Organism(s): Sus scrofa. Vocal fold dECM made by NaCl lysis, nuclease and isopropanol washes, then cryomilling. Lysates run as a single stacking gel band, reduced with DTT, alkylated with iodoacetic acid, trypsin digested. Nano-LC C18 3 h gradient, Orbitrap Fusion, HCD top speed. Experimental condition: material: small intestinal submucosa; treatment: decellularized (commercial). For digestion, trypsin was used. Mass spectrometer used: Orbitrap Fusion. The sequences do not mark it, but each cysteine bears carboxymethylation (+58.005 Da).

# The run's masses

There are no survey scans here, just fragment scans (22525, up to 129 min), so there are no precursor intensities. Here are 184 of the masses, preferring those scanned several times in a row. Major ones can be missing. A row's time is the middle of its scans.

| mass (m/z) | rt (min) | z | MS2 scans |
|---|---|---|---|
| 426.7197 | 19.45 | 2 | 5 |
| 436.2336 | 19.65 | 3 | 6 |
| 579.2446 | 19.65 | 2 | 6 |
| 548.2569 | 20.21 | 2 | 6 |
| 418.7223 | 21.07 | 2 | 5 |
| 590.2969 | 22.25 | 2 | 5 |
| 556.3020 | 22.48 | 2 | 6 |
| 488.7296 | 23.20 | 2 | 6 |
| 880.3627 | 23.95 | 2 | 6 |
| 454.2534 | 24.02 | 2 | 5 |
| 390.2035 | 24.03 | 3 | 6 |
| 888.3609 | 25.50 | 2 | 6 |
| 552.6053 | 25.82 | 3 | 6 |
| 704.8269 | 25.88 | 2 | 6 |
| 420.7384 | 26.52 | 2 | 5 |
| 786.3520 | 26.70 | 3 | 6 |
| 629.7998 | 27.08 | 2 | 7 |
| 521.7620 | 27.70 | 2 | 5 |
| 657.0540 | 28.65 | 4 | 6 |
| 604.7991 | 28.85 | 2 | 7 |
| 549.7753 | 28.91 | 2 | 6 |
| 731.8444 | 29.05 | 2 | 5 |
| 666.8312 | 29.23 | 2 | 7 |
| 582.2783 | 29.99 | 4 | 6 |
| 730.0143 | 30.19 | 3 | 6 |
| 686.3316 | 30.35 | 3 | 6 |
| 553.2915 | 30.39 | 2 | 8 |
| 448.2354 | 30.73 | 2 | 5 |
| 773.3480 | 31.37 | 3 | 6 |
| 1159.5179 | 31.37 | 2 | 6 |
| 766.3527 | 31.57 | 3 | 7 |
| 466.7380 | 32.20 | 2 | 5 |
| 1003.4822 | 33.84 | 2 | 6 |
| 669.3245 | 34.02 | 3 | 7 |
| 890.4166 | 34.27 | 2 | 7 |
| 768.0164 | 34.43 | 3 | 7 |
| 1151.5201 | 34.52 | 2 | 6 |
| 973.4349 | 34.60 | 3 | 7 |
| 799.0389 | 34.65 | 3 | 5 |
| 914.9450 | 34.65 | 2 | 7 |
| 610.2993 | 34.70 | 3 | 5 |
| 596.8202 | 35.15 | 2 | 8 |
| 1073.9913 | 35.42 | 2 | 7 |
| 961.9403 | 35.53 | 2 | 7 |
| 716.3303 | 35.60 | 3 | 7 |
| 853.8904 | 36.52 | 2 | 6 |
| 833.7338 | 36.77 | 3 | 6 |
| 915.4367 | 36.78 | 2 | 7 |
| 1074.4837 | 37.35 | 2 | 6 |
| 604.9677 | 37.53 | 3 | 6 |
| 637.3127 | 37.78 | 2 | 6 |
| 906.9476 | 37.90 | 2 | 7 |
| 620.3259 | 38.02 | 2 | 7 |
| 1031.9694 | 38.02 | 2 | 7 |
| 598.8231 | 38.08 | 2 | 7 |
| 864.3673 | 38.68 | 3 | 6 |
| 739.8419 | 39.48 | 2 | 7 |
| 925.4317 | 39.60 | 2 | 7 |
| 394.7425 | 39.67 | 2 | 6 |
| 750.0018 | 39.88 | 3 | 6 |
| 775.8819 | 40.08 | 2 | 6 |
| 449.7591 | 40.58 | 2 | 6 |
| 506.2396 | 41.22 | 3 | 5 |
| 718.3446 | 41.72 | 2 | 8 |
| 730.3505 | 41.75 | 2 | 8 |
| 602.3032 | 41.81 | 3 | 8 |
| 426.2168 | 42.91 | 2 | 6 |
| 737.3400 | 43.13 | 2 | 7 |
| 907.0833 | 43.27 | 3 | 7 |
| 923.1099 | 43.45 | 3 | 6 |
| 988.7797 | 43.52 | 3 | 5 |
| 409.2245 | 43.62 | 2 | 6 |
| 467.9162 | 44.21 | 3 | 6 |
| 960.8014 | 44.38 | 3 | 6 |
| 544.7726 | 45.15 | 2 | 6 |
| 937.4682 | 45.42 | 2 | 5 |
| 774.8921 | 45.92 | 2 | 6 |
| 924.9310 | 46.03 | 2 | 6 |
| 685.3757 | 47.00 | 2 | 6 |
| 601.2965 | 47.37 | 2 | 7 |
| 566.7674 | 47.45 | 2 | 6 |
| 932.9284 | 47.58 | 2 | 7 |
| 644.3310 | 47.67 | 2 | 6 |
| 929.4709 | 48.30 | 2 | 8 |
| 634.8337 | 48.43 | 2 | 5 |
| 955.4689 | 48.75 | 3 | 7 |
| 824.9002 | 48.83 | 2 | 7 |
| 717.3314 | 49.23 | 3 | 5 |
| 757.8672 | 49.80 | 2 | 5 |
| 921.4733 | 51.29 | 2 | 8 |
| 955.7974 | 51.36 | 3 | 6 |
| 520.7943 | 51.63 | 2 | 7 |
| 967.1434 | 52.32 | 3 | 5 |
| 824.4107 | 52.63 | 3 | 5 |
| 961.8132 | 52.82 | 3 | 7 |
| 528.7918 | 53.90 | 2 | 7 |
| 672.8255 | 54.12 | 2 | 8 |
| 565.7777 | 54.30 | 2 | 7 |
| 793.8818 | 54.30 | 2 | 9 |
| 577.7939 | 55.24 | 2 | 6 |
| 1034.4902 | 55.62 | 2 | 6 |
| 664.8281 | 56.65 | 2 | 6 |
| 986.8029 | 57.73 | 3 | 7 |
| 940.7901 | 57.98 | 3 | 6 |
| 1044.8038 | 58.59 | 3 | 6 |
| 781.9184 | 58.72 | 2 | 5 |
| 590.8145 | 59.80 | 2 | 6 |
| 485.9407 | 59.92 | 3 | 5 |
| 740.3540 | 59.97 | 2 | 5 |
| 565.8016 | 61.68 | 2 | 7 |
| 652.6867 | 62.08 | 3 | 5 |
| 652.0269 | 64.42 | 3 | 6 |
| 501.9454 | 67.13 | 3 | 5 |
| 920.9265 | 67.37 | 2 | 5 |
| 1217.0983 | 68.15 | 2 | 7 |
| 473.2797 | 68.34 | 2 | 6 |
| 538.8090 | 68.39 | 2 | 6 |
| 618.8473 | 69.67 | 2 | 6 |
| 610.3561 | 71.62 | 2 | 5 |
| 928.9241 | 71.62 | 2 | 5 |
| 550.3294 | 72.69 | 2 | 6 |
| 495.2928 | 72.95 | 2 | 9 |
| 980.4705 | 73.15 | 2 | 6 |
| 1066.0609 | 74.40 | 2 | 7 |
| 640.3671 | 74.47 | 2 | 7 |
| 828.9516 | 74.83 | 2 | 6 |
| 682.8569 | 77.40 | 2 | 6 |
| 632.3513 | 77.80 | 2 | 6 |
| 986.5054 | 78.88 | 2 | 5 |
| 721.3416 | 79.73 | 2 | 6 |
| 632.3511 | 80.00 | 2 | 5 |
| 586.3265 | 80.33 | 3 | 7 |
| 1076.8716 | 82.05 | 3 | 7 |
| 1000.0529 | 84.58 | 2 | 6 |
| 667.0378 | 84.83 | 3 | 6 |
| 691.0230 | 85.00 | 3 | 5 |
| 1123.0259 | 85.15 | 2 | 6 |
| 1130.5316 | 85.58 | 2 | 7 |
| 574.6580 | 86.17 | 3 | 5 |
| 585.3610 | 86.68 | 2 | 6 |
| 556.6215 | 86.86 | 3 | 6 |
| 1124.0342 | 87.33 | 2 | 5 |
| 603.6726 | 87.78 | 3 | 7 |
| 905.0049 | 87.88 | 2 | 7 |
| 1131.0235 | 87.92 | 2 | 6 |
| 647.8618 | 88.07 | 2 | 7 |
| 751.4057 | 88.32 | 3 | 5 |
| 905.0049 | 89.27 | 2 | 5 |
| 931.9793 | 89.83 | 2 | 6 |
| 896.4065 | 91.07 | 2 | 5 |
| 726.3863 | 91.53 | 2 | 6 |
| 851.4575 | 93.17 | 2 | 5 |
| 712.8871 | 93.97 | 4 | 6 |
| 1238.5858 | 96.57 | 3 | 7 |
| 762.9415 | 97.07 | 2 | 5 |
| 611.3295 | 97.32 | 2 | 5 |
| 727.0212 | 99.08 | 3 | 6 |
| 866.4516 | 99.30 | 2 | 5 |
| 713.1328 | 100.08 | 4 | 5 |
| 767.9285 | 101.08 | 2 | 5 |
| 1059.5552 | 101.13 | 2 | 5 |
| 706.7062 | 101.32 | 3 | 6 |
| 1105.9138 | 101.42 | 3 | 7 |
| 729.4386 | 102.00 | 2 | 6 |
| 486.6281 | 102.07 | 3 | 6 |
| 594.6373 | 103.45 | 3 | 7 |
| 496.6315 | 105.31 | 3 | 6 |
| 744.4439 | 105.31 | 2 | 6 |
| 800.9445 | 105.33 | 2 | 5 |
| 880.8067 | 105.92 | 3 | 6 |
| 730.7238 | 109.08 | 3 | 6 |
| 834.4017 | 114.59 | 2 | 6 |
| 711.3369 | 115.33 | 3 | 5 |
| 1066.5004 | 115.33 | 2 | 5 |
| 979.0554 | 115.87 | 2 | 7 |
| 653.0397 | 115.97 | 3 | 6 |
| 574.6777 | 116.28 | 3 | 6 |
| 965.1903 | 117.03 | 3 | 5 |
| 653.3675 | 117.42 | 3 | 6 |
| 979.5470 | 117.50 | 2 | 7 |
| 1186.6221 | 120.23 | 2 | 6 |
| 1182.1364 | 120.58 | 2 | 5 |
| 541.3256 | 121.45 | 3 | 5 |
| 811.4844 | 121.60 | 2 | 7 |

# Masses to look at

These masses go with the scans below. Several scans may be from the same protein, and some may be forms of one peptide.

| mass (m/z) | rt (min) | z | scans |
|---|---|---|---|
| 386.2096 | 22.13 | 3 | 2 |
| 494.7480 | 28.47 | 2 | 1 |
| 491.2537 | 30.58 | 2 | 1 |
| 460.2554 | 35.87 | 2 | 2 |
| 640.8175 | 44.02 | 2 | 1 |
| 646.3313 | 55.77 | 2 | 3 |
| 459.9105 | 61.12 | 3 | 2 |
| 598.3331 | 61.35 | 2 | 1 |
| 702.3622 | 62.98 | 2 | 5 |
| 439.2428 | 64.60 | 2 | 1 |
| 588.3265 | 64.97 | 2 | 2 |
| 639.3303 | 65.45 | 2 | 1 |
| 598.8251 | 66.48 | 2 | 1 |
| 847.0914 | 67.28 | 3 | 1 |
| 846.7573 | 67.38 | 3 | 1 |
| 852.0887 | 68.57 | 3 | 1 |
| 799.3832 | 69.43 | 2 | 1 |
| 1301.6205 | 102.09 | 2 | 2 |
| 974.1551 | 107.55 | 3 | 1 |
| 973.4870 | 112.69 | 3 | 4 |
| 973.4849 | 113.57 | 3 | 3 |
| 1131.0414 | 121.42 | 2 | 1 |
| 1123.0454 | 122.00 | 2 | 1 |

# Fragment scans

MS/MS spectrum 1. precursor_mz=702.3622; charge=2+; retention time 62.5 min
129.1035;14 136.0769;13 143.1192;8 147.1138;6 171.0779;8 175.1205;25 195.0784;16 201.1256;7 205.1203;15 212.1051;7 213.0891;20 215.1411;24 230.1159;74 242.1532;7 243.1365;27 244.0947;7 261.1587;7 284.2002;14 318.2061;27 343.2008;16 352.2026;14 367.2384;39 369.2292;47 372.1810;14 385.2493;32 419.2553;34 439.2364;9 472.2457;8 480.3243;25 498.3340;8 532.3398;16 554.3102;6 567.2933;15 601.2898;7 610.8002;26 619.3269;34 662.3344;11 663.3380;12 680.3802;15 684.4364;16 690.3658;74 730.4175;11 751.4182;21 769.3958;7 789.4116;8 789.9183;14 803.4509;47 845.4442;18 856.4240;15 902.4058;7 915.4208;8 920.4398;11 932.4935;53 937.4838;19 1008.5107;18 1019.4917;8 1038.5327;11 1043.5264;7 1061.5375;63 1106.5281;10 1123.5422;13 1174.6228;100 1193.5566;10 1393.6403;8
ID: TQLEEIASYPPR (almost certain, 99%)
Protein: a variant or close relative of Collagen alpha-5(VI) chain (COL6A5, A0A8D1H7U8)
Annotation:
175.1205  y1
369.2292  y3
619.3269  y5
690.3658  y6
803.4509  y7
932.4935  y8
1061.5375  y9
1174.6228  y10
230.1159  b2
343.2008  b3
472.2457  b4
601.2898  b5
352.2026  y3-17
1043.5264  y9-18
212.1051  b2-18
213.0891  b2-17
215.1411  int(LE-28)
242.1532  int(QL)
243.1365  int(LE)
372.1810  int(LEE)
136.0769  Y immonium

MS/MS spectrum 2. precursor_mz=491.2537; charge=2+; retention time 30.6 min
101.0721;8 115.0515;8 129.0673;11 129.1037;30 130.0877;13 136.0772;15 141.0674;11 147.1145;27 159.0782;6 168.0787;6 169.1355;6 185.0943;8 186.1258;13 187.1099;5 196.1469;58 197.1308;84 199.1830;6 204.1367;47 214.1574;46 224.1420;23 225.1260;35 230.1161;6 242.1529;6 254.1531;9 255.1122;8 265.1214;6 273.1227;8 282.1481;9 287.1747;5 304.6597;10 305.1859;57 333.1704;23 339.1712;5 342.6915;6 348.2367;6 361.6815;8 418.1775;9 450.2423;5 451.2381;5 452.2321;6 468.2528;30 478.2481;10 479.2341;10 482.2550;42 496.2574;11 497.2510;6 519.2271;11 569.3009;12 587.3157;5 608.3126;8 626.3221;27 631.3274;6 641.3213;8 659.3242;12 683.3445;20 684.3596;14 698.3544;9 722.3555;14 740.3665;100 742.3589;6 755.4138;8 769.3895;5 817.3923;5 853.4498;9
ID: QLGGGTYTGK (almost certain, 99%)
Protein: a variant or close relative of Collagen alpha-5(VI) chain (COL6A5, A0A8D1H7U8)
Annotation:
147.1145  y1
204.1367  y2
305.1859  y3
468.2528  y4
569.3009  y5
626.3221  y6
683.3445  y7
740.3665  y8
853.4498  y9
242.1529  b2
129.1037  y1-18
130.0877  y1-17
186.1258  y2-18
187.1099  y2-17
287.1747  y3-18
450.2423  y4-18
608.3126  y6-18
304.6597  y6-18^2
333.1704  y7-18^2
722.3555  y8-18
361.6815  y8-18^2
224.1420  b2-18
225.1260  b2-17
282.1481  b3-17
339.1712  b4-17
496.2574  b6-18
659.3242  b7-18
817.3923  b9-18
101.0721  a1
214.1574  a2
482.2550  precursor-18^2
115.0515  int(GG)
141.0674  int(GT-18)
159.0782  int(GT)
265.1214  int(TY)
273.1227  int(GGGT)
136.0772  Y immonium

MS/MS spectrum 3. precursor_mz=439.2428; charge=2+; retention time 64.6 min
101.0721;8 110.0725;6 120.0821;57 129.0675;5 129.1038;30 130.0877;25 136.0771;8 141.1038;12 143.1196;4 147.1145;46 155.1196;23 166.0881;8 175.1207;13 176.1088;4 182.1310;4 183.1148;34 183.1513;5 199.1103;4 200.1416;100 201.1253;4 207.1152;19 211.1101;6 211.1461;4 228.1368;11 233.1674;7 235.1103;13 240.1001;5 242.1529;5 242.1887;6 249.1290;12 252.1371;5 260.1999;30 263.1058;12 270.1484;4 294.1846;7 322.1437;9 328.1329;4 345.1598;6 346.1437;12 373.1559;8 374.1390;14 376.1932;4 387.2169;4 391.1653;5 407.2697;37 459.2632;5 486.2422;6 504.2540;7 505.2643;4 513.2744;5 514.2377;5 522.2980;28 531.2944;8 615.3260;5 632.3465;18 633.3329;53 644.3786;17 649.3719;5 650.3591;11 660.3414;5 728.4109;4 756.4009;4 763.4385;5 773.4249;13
ID: NLQS(fo)FLK (highly likely, 90%)
Protein: a variant or close relative of Collagen alpha-5(VI) chain (COL6A5, A0A8D1H7U8)
Annotation:
147.1145  y1
260.1999  y2
407.2697  y3
522.2980  y4
650.3591  y5
763.4385  y6
228.1368  b2
129.1038  y1-18
130.0877  y1-17
242.1887  y2-18
632.3465  y5-18
633.3329  y5-17
211.1101  b2-17
200.1416  a2
235.1103  int(S(fo)F-28)
242.1529  int(LQ)
263.1058  int(S(fo)F)
373.1559  int(QS(fo)F-18)
376.1932  int(S(fo)FL)
391.1653  int(QS(fo)F)
504.2540  int(LQS(fo)F)
101.0721  Q immonium
120.0821  F immonium

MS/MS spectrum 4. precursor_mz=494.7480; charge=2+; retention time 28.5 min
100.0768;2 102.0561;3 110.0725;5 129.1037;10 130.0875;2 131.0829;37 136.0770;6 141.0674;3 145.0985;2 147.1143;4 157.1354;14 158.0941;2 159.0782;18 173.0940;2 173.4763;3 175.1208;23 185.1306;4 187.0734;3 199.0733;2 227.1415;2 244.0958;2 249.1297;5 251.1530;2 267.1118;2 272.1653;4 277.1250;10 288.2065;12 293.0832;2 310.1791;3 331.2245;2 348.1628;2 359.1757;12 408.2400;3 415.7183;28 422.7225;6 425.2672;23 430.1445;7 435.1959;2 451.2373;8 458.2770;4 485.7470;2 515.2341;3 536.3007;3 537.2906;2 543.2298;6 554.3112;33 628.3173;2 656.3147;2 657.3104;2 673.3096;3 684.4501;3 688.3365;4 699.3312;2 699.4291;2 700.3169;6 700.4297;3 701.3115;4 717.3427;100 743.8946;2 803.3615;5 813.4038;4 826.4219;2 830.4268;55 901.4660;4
ID: SAIM(diox)EHLR (highly likely, 90%)
Protein: a variant or close relative of Collagen alpha-5(VI) chain (COL6A5, A0A8D1H7U8)
Annotation:
175.1208  y1
288.2065  y2
425.2672  y3
554.3112  y4
717.3427  y5
359.1757  y5^2
830.4268  y6
415.7183  y6^2
901.4660  y7
451.2373  y7^2
159.0782  b2
272.1653  b3
435.1959  b4
158.0941  y1-17
408.2400  y3-17
536.3007  y4-18
699.3312  y5-18
700.3169  y5-17
813.4038  y6-17
141.0674  b2-18
131.0829  a2
485.7470  precursor-18^2
157.1354  int(AI-28)
185.1306  int(AI)
249.1297  int(IM(diox)-28)
251.1530  int(HL)
267.1118  int(EH)
277.1250  int(IM(diox))
293.0832  int(M(diox)E)
348.1628  int(AIM(diox))
430.1445  int(M(diox)EH)
543.2298  int(IM(diox)EH)
102.0561  E immonium
110.0725  H immonium

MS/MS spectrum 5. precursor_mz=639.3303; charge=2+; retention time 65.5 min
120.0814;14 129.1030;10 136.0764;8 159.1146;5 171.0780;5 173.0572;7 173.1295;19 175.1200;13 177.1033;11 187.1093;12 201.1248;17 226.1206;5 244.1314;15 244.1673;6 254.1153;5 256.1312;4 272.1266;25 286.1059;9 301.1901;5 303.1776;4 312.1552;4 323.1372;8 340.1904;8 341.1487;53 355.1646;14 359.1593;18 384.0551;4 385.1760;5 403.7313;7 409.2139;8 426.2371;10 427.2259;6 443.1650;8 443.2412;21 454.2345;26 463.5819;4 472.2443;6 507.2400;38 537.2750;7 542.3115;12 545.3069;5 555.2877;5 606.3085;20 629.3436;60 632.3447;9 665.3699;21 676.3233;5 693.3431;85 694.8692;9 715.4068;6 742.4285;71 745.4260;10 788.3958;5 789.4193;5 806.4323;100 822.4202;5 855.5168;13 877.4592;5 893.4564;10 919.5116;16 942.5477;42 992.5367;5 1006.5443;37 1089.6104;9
ID: DGVSIISVGM(ox)QR (almost certain, 99%)
Protein: a variant or close relative of Collagen alpha-5(VI) chain (COL6A5, A0A8D1H7U8)
Annotation:
175.1200  y1
303.1776  y2
507.2400  y4
606.3085  y5
693.3431  y6
806.4323  y7
919.5116  y8
1006.5443  y9
173.0572  b2
272.1266  b3
359.1593  b4
472.2443  b5
443.2412  y4-64
542.3115  y5-64
629.3436  y6-64
742.4285  y7-64
855.5168  y8-64
942.5477  y9-64
254.1153  b3-18
341.1487  b4-18
454.2345  b5-18
244.1314  a3
159.1146  int(VS-28)
173.1295  int(SI-28)
187.1093  int(VS)
201.1248  int(SI)

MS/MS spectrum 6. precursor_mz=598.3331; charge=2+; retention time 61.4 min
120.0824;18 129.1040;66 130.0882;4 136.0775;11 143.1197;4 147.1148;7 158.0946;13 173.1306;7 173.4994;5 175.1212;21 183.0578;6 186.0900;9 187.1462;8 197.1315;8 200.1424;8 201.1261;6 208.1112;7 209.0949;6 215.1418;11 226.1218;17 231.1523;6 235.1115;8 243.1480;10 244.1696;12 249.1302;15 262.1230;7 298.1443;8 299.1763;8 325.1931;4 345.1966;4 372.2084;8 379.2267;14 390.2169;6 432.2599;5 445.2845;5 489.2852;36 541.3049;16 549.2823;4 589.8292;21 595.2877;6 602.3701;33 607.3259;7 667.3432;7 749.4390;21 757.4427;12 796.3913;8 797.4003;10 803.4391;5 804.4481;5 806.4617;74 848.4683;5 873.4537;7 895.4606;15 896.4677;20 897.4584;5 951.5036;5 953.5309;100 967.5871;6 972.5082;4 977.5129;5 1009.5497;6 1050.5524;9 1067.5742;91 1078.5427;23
ID: KNFGFLGGSLR (almost certain, 99%)
Protein: Collagen alpha-5(VI) chain (COL6A5, A0A8D1H7U8)
Annotation:
175.1212  y1
432.2599  y4
489.2852  y5
602.3701  y6
749.4390  y7
806.4617  y8
953.5309  y9
1067.5742  y10
243.1480  b2
390.2169  b3
158.0946  y1-17
1050.5524  y10-17
226.1218  b2-17
372.2084  b3-18
345.1966  b6-18^2
589.8292  precursor-17^2
173.1306  int(SL-28)
201.1261  int(SL)
262.1230  int(NF)
120.0824  F immonium

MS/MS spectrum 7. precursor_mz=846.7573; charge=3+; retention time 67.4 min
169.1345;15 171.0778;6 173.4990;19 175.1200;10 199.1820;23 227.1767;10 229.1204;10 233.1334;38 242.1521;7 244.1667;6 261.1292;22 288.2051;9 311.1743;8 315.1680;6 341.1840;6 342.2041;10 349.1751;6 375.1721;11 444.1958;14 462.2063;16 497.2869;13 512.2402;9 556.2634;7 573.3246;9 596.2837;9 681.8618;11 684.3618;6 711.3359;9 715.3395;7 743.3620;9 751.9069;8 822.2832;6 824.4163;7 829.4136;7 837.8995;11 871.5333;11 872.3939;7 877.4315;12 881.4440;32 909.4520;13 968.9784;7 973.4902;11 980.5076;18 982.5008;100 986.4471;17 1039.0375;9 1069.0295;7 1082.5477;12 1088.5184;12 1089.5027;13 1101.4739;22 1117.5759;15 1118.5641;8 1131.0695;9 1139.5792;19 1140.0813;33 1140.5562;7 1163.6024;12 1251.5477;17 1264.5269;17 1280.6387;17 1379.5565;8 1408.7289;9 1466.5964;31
ID: M(ox)INSLPIETDKYHVGLAQYSDK (almost certain, 99%)
Protein: Collagen alpha-5(VI) chain (COL6A5, A0A8D1H7U8)
Annotation:
349.1751  y3
512.2402  y4
711.3359  y6
824.4163  y7
881.4440  y8
980.5076  y9
1117.5759  y10
1280.6387  y11
1408.7289  y12
877.4315  y15^2
982.5008  y17^2
1039.0375  y18^2
1082.5477  y19^2
1139.5792  y20^2
261.1292  b2
375.1721  b3
462.2063  b4
829.4136  b14^2
973.4902  y17-18^2
1131.0695  y20-17^2
311.1743  b3-64
444.1958  b4-18
233.1334  a2
242.1521  int(GLA)
315.1680  int(INS)
556.2634  int(PIETD)
684.3618  int(PIETDK)
1140.0813  y20^2 iso1

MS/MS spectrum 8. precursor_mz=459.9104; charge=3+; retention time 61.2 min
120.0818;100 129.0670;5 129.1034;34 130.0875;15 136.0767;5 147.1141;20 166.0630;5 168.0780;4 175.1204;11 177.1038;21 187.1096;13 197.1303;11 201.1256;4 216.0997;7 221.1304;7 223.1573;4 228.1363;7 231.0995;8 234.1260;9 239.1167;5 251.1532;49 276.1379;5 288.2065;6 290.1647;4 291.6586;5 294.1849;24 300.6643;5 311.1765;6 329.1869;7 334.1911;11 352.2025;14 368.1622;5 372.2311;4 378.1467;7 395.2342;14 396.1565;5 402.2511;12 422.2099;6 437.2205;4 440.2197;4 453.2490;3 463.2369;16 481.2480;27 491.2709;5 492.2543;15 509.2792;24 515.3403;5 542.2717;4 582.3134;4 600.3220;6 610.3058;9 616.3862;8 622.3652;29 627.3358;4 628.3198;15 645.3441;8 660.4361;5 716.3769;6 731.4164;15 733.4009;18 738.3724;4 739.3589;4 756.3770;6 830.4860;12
ID: LHTEFQLNTFK (almost certain, 99%)
Protein: Collagen alpha-5(VI) chain (COL6A5, A0A8D1H7U8)
Annotation:
147.1141  y1
294.1849  y2
395.2342  y3
509.2792  y4
622.3652  y5
251.1532  b2
352.2025  b3
481.2480  b4
628.3198  b5
756.3770  b6
492.2543  b8^2
129.1034  y1-18
130.0875  y1-17
491.2709  y4-18
733.4009  y6-17
334.1911  b3-18
463.2369  b4-18
610.3058  b5-18
738.3724  b6-18
223.1573  a2
453.2490  a4
600.3220  a5
216.0997  int(NT)
228.1363  int(LN)
231.0995  int(TE)
239.1167  int(HT)
276.1379  int(FQ)
311.1765  int(LNT-18)
329.1869  int(LNT)
368.1622  int(HTE)
120.0818  F immonium

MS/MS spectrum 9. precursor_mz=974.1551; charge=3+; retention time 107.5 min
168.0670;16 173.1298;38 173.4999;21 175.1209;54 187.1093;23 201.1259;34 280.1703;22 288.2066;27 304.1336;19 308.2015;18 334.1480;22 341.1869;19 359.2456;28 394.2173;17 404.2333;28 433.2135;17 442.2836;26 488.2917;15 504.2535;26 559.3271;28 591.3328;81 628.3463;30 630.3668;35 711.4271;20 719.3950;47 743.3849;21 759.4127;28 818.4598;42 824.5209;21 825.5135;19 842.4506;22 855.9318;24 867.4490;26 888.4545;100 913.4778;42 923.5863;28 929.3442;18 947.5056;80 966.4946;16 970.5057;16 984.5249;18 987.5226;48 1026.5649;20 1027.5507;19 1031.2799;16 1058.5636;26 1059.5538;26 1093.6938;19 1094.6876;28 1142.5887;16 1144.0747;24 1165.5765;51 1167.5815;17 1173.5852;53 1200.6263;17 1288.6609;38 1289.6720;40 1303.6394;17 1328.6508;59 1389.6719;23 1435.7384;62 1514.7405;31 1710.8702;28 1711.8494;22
ID: KQYPPILVVM(ox)ASADSEDAVEEAAEALR via the M+2 peak (more likely than not, 65%) or KQYP(ox)PILVVMASADSEDAVEEAAEALR via the M+2 peak (less likely, 10%) or KQYPP(ox)ILVVMASADSEDAVEEAAEALR via the M+2 peak (less likely, 10%)
The fragments leave the site open.
Protein: a variant or close relative of Collagen alpha-5(VI) chain (COL6A5, A0A8D1H7U8)
Annotation (first sequence):
175.1209  y1
288.2066  y2
359.2456  y3
488.2917  y4
559.3271  y5
280.1703  y5^2
630.3668  y6
759.4127  y7
888.4545  y8
987.5226  y9
1058.5636  y10
1173.5852  y11
1389.6719  y13
966.4946  b18^2
970.5057  y9-17
1144.0747  y22-18^2
308.2015  int(PPI)

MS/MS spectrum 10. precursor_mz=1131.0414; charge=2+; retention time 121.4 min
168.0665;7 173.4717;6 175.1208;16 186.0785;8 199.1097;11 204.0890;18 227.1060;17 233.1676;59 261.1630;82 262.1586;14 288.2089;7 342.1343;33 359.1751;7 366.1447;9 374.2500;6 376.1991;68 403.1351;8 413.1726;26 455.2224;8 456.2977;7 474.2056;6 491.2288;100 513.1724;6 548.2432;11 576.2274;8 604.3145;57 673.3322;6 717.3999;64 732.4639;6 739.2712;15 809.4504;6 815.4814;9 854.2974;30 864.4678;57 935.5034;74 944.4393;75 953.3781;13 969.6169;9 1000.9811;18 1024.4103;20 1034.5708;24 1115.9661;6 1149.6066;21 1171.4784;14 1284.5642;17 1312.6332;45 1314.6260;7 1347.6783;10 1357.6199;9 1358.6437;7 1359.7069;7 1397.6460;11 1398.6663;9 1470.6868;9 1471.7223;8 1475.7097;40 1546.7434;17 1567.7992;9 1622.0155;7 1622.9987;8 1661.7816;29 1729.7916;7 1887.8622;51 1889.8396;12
ID: IFLPEDAYM(diox)DVAFLLDNSR (highly likely, 90%)
Protein: a variant or close relative of Collagen alpha-5(VI) chain (COL6A5, A0A8D1H7U8)
Annotation:
175.1208  y1
262.1586  y2
376.1991  y3
491.2288  y4
604.3145  y5
717.3999  y6
864.4678  y7
935.5034  y8
1034.5708  y9
1149.6066  y10
1312.6332  y11
1475.7097  y12
1546.7434  y13
1661.7816  y14
1887.8622  y16
944.4393  y16^2
1000.9811  y17^2
261.1630  b2
374.2500  b3
1397.6460  b12
359.1751  y3-17
474.2056  y4-17
233.1676  a2
199.1097  int(PE-28)
227.1060  int(PE)
342.1343  int(PED)
413.1726  int(PEDA)
455.2224  int(LPED)
513.1724  int(DAYM(diox))
739.2712  int(PEDAYM(diox))

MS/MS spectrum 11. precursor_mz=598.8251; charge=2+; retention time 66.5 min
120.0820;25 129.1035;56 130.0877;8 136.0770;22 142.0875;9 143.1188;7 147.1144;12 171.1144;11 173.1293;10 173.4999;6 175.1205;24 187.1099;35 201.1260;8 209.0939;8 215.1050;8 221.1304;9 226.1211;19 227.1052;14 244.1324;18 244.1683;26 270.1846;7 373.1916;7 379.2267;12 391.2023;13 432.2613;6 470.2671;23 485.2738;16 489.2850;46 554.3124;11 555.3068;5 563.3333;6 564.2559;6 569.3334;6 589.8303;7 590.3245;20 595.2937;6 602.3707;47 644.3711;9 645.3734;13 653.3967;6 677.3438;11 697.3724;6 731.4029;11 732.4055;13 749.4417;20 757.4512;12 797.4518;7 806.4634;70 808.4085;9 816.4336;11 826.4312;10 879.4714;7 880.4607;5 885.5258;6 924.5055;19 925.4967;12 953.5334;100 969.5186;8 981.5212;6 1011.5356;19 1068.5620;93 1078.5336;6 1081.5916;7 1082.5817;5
Against scan 6, this peptide measures about 0.98 Da heavier. Shared peaks include that scan's y1, y4, y5, y6, y7, y8 and y9. Moved by the same mass: that scan's b2 to 244.1324, b3 to 391.2023, y10 to 1068.5620.
ID: KN(deam)FGFLGGSLR (almost certain, 99%)
Protein: Collagen alpha-5(VI) chain (COL6A5, A0A8D1H7U8)
Annotation:
175.1205  y1
432.2613  y4
489.2850  y5
602.3707  y6
749.4417  y7
806.4634  y8
953.5334  y9
1068.5620  y10
244.1324  b2
391.2023  b3
595.2937  b5
226.1211  b2-18
227.1052  b2-17
373.1916  b3-18
589.8303  precursor-18^2
590.3245  precursor-17^2
143.1188  int(LG-28)
171.1144  int(LG)
173.1293  int(SL-28)
201.1260  int(SL)
120.0820  F immonium

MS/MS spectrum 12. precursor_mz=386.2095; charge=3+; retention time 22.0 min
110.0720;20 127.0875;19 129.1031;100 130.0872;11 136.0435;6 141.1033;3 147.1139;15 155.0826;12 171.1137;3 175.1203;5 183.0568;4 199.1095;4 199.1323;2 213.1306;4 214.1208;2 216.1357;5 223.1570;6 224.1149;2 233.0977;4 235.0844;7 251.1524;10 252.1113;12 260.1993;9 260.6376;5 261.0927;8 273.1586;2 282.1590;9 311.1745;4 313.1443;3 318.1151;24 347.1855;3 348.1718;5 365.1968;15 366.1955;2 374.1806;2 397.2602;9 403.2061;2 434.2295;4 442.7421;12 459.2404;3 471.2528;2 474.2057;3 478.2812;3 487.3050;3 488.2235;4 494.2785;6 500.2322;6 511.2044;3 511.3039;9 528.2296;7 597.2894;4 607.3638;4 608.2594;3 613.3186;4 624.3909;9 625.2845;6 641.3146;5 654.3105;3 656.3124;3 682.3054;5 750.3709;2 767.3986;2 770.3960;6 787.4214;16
ID: SKGPM(diox)LNHLK (highly likely, 90%)
Protein: Collagen alpha-5(VI) chain (COL6A5, A0A8D1H7U8)
Annotation:
147.1139  y1
260.1993  y2
397.2602  y3
199.1323  y3^2
511.3039  y4
624.3909  y5
787.4214  y6
442.7421  y7^2
471.2528  y8^2
216.1357  b2
273.1586  b3
129.1031  y1-18
130.0872  y1-17
494.2785  y4-17
607.3638  y5-17
770.3960  y6-17
434.2295  y7-17^2
199.1095  b2-17
318.1151  int(GPM(diox))
365.1968  int(LNH)
374.1806  int(PM(diox)L)
478.2812  int(LNHL)
488.2235  int(PM(diox)LN)
528.2296  int(M(diox)LNH)
625.2845  int(PM(diox)LNH)
110.0720  H immonium

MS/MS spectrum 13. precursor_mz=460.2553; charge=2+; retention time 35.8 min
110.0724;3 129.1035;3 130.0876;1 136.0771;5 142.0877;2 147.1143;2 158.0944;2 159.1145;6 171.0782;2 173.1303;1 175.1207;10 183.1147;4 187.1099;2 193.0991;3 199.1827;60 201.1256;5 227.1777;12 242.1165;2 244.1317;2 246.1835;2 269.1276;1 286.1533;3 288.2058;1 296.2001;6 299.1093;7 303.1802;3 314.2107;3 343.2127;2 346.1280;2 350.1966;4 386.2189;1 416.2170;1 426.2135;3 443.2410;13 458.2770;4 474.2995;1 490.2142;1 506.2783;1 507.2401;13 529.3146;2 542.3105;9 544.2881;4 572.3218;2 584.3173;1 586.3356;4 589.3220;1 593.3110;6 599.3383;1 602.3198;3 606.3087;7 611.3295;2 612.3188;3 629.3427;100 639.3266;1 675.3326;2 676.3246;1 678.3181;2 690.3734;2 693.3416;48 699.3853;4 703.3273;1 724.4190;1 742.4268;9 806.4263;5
Relative to scan 5, the neutral mass is about 358.15 Da lighter. Shared peaks include scan 5's y1, y2, y4, y5, y6 and y7.
ID: IISVGM(ox)QR (almost certain, 99%)
Protein: Collagen alpha-5(VI) chain (COL6A5, A0A8D1H7U8)
Annotation:
175.1207  y1
303.1802  y2
507.2401  y4
606.3087  y5
693.3416  y6
806.4263  y7
227.1777  b2
314.2107  b3
158.0944  y1-17
286.1533  y2-17
386.2189  y3-64
443.2410  y4-64
490.2142  y4-17
542.3105  y5-64
629.3427  y6-64
675.3326  y6-18
742.4268  y7-64
296.2001  b3-18
199.1827  a2
159.1145  int(SV-28)
173.1303  int(IS-28)
183.1147  int(IS-18)
187.1099  int(SV)
201.1256  int(IS)
244.1317  int(SVG)

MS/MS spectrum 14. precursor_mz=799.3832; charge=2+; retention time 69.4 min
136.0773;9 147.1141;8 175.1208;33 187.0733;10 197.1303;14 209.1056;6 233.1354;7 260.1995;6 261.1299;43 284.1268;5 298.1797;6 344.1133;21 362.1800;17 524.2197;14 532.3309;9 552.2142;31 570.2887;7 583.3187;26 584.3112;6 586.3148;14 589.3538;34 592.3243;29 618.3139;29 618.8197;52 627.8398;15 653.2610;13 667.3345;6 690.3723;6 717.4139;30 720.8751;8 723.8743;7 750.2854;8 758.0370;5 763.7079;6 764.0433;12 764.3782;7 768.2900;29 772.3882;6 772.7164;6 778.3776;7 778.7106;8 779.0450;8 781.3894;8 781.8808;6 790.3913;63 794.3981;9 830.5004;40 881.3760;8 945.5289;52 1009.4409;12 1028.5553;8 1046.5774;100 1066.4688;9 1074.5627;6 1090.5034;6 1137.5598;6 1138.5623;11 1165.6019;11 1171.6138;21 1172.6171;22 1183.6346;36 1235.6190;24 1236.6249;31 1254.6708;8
ID: (fo)-EGEAHTDIQGPFLR (highly likely, 85%)
Protein: Collagen alpha-5(VI) chain (COL6A5, A0A8D1H7U8)
Annotation:
175.1208  y1
532.3309  y4
589.3538  y5
717.4139  y6
830.5004  y7
945.5289  y8
1046.5774  y9
1183.6346  y10
592.3243  y10^2
1254.6708  y11
627.8398  y11^2
720.8751  y13^2
344.1133  b3
552.2142  b5
653.2610  b6
768.2900  b7
881.3760  b8
1009.4409  b9
583.3187  y10-18^2
750.2854  b7-18
187.0733  a2
524.2197  a5
790.3913  precursor-18^2
209.1056  int(AH)

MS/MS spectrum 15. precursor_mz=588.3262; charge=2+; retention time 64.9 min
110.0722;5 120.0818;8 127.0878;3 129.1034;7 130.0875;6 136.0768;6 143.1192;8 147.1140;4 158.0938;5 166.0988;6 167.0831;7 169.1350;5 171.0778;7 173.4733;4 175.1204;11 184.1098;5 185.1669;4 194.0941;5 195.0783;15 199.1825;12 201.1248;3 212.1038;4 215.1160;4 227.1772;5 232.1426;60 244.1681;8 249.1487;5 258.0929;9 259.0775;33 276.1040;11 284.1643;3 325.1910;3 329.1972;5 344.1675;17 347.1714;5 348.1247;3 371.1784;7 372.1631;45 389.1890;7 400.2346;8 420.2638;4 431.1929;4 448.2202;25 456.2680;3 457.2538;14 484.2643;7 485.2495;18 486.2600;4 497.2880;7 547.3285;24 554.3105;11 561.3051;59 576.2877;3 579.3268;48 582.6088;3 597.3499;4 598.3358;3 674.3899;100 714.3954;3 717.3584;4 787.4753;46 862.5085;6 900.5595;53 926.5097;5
ID: QM(ox)LIIITDGR (almost certain, 99%)
Protein: a variant or close relative of Collagen alpha-5(VI) chain (COL6A5, A0A8D1H7U8)
Annotation:
175.1204  y1
232.1426  y2
347.1714  y3
448.2202  y4
561.3051  y5
674.3899  y6
787.4753  y7
900.5595  y8
276.1040  b2
389.1890  b3
158.0938  y1-17
215.1160  y2-17
431.1929  y4-17
212.1038  b2-64
258.0929  b2-18
259.0775  b2-17
325.1910  b3-64
371.1784  b3-18
372.1631  b3-17
484.2643  b4-18
485.2495  b4-17
597.3499  b5-18
598.3358  b5-17
926.5097  b8-18
579.3268  precursor-18^2
199.1825  int(LI-28)
227.1772  int(LI)

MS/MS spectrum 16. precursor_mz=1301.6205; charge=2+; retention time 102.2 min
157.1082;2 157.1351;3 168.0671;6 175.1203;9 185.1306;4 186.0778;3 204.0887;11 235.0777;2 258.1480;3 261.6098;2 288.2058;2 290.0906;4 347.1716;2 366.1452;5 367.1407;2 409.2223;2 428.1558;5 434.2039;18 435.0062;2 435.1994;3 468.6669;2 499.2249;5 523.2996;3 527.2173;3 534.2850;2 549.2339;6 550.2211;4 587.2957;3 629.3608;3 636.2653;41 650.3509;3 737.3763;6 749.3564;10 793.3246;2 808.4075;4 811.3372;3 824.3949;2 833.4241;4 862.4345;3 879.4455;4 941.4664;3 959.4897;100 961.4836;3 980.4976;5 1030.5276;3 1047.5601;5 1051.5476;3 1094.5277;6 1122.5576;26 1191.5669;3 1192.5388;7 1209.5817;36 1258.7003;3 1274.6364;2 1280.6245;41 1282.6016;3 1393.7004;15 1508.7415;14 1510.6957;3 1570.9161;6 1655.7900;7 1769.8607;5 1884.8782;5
ID: ALVSSM(ox)LDNFDIASYPLISDSGDR (almost certain, 99%)
Protein: a variant or close relative of Collagen alpha-5(VI) chain (COL6A5, A0A8D1H7U8)
Annotation:
175.1203  y1
347.1716  y3
434.2039  y4
549.2339  y5
636.2653  y6
749.3564  y7
862.4345  y8
959.4897  y9
1122.5576  y10
1209.5817  y11
1280.6245  y12
1393.7004  y13
1508.7415  y14
1655.7900  y15
1769.8607  y16
1884.8782  y17
185.1306  b2
833.4241  b8
1094.5277  b10
157.1082  y1-18
941.4664  y9-18
1191.5669  y11-18
587.2957  b6-18
1030.5276  b10-64
1192.5388  b11-17
157.1351  a2
235.0777  int(SM(ox))

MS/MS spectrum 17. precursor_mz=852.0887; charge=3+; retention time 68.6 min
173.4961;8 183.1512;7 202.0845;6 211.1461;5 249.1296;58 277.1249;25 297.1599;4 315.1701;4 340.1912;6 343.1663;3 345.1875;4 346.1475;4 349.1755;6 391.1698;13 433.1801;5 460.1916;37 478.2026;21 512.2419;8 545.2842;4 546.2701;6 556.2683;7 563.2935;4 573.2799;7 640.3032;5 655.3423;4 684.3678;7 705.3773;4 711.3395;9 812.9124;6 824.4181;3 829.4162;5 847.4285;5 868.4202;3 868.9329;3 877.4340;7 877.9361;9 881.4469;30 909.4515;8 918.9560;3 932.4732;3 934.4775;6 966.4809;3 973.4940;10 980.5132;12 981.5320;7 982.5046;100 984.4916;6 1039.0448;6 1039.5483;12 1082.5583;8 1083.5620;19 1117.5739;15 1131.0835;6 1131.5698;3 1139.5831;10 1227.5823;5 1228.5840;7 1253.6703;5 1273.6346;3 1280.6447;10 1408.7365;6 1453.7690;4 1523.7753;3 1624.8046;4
ID: not identified

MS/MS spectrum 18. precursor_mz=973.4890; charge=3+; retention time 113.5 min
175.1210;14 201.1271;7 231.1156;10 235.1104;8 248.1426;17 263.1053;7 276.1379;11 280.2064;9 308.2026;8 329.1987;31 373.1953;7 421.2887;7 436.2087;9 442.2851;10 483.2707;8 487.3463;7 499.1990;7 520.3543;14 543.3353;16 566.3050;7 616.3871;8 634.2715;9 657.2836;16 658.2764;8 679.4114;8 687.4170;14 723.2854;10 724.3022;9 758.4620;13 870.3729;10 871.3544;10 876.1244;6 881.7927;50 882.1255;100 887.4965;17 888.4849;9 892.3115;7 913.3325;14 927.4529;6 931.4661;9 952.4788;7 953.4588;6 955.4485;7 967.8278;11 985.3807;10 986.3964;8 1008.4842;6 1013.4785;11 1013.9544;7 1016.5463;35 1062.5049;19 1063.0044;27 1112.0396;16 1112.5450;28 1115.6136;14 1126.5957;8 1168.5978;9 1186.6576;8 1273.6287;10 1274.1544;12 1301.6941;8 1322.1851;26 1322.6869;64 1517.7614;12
ID: QFPPILVVM(diox)ASADSEDAVEEAAEALRK (highly likely, 85%)
Protein: a variant or close relative of Collagen alpha-5(VI) chain (COL6A5, A0A8D1H7U8)
Annotation:
487.3463  y4
616.3871  y5
687.4170  y6
758.4620  y7
887.4965  y8
1016.5463  y9
1115.6136  y10
1186.6576  y11
1301.6941  y12
1517.7614  y14
931.4661  y18^2
1062.5049  y20^2
1112.0396  y21^2
1168.5978  y22^2
1273.6287  y24^2
1322.1851  y25^2
881.7927  y25^3
276.1379  b2
373.1953  b3
566.3050  b5-17
248.1426  a2
967.8278  precursor-17^3
308.2026  int(PPI)
421.2887  int(PPIL)
520.3543  int(PPILV)
882.1255  y25^3 iso1
1063.0044  y20^2 iso1
1112.5450  y21^2 iso1
1322.6869  y25^2 iso1

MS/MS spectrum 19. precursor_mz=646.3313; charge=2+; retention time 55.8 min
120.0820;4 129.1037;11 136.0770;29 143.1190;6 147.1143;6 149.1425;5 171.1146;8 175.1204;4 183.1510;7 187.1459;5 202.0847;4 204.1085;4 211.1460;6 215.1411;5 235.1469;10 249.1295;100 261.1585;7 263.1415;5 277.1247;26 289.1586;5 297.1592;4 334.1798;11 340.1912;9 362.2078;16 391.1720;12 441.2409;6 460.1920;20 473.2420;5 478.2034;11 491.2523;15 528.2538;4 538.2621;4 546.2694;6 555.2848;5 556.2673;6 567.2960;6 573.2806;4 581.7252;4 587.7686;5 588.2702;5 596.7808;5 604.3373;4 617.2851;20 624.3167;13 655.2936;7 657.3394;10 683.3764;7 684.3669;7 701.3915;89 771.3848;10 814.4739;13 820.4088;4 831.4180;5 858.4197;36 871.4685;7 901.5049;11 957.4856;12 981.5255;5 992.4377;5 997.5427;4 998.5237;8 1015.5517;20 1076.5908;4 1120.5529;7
ID: M(diox)INSLPIETNK (highly likely, 85%)
Protein: a variant or close relative of Collagen alpha-5(VI) chain (COL6A5, A0A8D1H7U8)
Annotation:
147.1143  y1
261.1585  y2
362.2078  y3
491.2523  y4
604.3373  y5
701.3915  y6
814.4739  y7
901.5049  y8
1015.5517  y9
277.1247  b2
391.1720  b3
478.2034  b4
129.1037  y1-18
473.2420  y4-18
683.3764  y6-18
684.3669  y6-17
997.5427  y9-18
998.5237  y9-17
460.1920  b4-18
573.2806  b5-18
249.1295  a2
183.1510  int(LP-28)
202.0847  int(NS)
211.1460  int(LP)
340.1912  int(PIE)
441.2409  int(PIET)
555.2848  int(PIETN)

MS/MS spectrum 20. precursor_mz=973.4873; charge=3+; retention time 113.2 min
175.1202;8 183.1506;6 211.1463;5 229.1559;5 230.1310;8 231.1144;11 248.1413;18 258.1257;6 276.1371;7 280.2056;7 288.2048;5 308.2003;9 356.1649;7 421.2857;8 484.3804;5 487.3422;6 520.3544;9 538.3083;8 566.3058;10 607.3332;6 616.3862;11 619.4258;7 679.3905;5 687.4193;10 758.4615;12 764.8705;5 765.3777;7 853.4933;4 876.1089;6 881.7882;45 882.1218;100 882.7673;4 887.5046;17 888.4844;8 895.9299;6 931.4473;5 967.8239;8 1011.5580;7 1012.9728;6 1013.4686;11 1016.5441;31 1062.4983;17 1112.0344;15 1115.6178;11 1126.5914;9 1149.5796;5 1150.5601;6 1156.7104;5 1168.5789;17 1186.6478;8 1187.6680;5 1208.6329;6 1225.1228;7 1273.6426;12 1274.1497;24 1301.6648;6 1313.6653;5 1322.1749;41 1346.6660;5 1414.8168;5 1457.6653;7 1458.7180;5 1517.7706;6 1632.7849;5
ID: QYPPILVVM(ox)ASADSEDAVEEAAEALRK (almost certain, 98%)
Protein: a variant or close relative of Collagen alpha-5(VI) chain (COL6A5, A0A8D1H7U8)
Annotation:
487.3422  y4
616.3862  y5
687.4193  y6
758.4615  y7
887.5046  y8
1016.5441  y9
1115.6178  y10
1186.6478  y11
1301.6648  y12
1517.7706  y14
1632.7849  y15
895.9299  y17^2
931.4473  y18^2
1208.6329  y23-17^2
967.8239  precursor-17^3
308.2003  int(PPI)
421.2857  int(PPIL)
520.3544  int(PPILV)
619.4258  int(PPILVV)

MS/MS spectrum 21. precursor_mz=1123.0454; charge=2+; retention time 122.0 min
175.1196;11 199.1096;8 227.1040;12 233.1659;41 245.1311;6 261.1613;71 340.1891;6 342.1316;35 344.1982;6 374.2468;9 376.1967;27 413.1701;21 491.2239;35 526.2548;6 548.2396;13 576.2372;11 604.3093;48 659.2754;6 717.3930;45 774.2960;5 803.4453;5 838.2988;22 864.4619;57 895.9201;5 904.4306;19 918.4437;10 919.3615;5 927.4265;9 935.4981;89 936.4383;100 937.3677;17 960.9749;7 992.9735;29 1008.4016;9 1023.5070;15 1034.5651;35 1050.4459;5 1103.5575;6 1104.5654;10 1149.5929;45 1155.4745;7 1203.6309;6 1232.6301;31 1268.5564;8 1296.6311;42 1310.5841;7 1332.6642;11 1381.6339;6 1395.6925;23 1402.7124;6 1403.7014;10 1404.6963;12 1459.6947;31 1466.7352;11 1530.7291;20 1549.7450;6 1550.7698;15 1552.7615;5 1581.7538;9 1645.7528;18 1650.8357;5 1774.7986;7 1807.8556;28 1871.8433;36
Against scan 10, the neutral mass is about 15.99 Da lighter. The peaks in common include scan 10's y3, y4, y5, y6, y7, y8, y9 and y10. Shifted by that mass: scan 10's b12 to 1381.6339, y11 to 1296.6311, y12 to 1459.6947, y13 to 1530.7291, y16 to 1871.8433.
ID: IFLPEDAYM(ox)DVAFLLDNSR (almost certain, 99%)
Protein: a variant or close relative of Collagen alpha-5(VI) chain (COL6A5, A0A8D1H7U8)
Annotation:
175.1196  y1
376.1967  y3
491.2239  y4
604.3093  y5
717.3930  y6
864.4619  y7
935.4981  y8
1034.5651  y9
1149.5929  y10
1296.6311  y11
1459.6947  y12
1530.7291  y13
1645.7528  y14
1774.7986  y15
1871.8433  y16
936.4383  y16^2
992.9735  y17^2
261.1613  b2
374.2468  b3
1381.6339  b12
1232.6301  y11-64
1395.6925  y12-64
1466.7352  y13-64
1581.7538  y14-64
1807.8556  y16-64
904.4306  y16-64^2
927.4265  y16-18^2
960.9749  y17-64^2
233.1659  a2
199.1096  int(PE-28)
227.1040  int(PE)
340.1891  int(LPE)
342.1316  int(PED)
413.1701  int(PEDA)

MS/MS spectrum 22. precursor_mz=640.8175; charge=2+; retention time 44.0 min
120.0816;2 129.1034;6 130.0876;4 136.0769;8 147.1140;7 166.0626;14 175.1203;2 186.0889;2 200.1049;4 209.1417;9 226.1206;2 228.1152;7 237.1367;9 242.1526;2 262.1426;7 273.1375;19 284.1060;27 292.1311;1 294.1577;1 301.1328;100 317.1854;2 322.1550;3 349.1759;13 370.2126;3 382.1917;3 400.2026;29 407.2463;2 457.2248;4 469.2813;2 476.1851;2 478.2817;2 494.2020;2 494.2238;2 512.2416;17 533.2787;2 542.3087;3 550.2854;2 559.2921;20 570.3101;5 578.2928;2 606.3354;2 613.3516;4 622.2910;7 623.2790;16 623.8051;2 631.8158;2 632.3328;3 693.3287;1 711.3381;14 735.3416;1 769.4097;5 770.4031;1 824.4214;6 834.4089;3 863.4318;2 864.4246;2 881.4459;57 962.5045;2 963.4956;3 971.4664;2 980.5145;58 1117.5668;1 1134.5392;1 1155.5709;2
Compared with scan 7, the neutral mass is about 1257.63 Da lighter. The peaks in common include that scan's y3, y4, y6, y7, y8, y9 and y10.
ID: YHVGLAQYSDK (almost certain, 99%)
Protein: Collagen alpha-5(VI) chain (COL6A5, A0A8D1H7U8)
Annotation:
147.1140  y1
262.1426  y2
349.1759  y3
512.2416  y4
711.3381  y6
824.4214  y7
881.4459  y8
980.5145  y9
1117.5668  y10
559.2921  y10^2
301.1328  b2
400.2026  b3
457.2248  b4
570.3101  b5
769.4097  b7
1134.5392  b10
129.1034  y1-18
130.0876  y1-17
622.2910  y5-18
623.2790  y5-17
693.3287  y6-18
863.4318  y8-18
864.4246  y8-17
962.5045  y9-18
963.4956  y9-17
550.2854  y10-18^2
382.1917  b3-18
273.1375  a2
631.8158  precursor-18^2
200.1049  int(AQ)
209.1417  int(HV-28)
237.1367  int(HV)
242.1526  int(GLA)
292.1311  int(QY)
294.1577  int(HVG)
370.2126  int(GLAQ)
407.2463  int(HVGL)
136.0769  Y immonium

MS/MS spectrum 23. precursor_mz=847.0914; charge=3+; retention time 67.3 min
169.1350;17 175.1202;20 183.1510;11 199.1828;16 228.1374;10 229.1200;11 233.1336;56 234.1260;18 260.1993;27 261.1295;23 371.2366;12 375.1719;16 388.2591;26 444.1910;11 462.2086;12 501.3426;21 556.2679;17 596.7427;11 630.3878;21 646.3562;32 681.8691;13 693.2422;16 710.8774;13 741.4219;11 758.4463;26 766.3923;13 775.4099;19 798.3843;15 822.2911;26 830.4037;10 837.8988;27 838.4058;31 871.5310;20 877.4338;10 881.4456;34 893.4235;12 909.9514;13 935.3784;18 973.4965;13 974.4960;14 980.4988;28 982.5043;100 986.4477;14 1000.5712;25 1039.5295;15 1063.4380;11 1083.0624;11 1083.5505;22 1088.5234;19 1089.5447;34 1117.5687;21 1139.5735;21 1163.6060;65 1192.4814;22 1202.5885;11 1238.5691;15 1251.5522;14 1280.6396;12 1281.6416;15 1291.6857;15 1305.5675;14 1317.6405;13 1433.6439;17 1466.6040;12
ID: M(ox)INSLPIETDKYHVGLAQYSDK via the M+1 peak (highly likely, 90%)
Protein: Collagen alpha-5(VI) chain (COL6A5, A0A8D1H7U8)
Annotation:
881.4456  y8
980.4988  y9
1117.5687  y10
1280.6396  y11
877.4338  y15^2
982.5043  y17^2
1139.5735  y20^2
261.1295  b2
375.1719  b3
462.2086  b4
973.4965  y17-18^2
444.1910  b4-18
233.1336  a2
556.2679  int(PIETD)
1281.6416  y11 iso1

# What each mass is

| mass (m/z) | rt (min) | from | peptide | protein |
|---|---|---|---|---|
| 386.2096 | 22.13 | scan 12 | SKGPM(diox)LNHLK | COL6A5 |
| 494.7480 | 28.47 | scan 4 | SAIM(diox)EHLR | a variant or close relative of COL6A5 |
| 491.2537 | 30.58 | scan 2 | QLGGGTYTGK | a variant or close relative of COL6A5 |
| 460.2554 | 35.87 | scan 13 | IISVGM(ox)QR | COL6A5 |
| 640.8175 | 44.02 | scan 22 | YHVGLAQYSDK | COL6A5 |
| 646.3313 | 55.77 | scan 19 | M(diox)INSLPIETNK | a variant or close relative of COL6A5 |
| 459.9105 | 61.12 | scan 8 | LHTEFQLNTFK | COL6A5 |
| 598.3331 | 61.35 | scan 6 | KNFGFLGGSLR | COL6A5 |
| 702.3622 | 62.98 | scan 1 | TQLEEIASYPPR | a variant or close relative of COL6A5 |
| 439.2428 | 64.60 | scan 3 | NLQS(fo)FLK | a variant or close relative of COL6A5 |
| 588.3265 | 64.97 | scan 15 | QM(ox)LIIITDGR | a variant or close relative of COL6A5 |
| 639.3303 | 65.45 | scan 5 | DGVSIISVGM(ox)QR | a variant or close relative of COL6A5 |
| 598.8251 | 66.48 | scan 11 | KN(deam)FGFLGGSLR | COL6A5 |
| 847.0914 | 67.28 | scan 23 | M(ox)INSLPIETDKYHVGLAQYSDK via the M+1 peak | COL6A5 |
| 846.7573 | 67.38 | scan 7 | M(ox)INSLPIETDKYHVGLAQYSDK | COL6A5 |
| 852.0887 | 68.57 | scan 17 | unknown | - |
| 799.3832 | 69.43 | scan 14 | (fo)-EGEAHTDIQGPFLR | COL6A5 |
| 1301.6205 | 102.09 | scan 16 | ALVSSM(ox)LDNFDIASYPLISDSGDR | a variant or close relative of COL6A5 |
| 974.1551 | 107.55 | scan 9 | KQYPPILVVM(ox)ASADSEDAVEEAAEALR via the M+2 peak (site uncertain) | a variant or close relative of COL6A5 |
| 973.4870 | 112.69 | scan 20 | QYPPILVVM(ox)ASADSEDAVEEAAEALRK | a variant or close relative of COL6A5 |
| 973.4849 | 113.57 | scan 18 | QFPPILVVM(diox)ASADSEDAVEEAAEALRK | a variant or close relative of COL6A5 |
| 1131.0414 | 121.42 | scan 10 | IFLPEDAYM(diox)DVAFLLDNSR | a variant or close relative of COL6A5 |
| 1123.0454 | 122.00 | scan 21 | IFLPEDAYM(ox)DVAFLLDNSR | a variant or close relative of COL6A5 |

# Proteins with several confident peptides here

- Scans 1, 2, 3, 4, 5, 6, 7, 8, 9, 10, 11, 12, 13, 14, 15, 16, 18, 19, 20, 21, 22 and 23: 19 peptides of Collagen alpha-5(VI) chain (COL6A5, A0A8D1H7U8) or of its close relatives.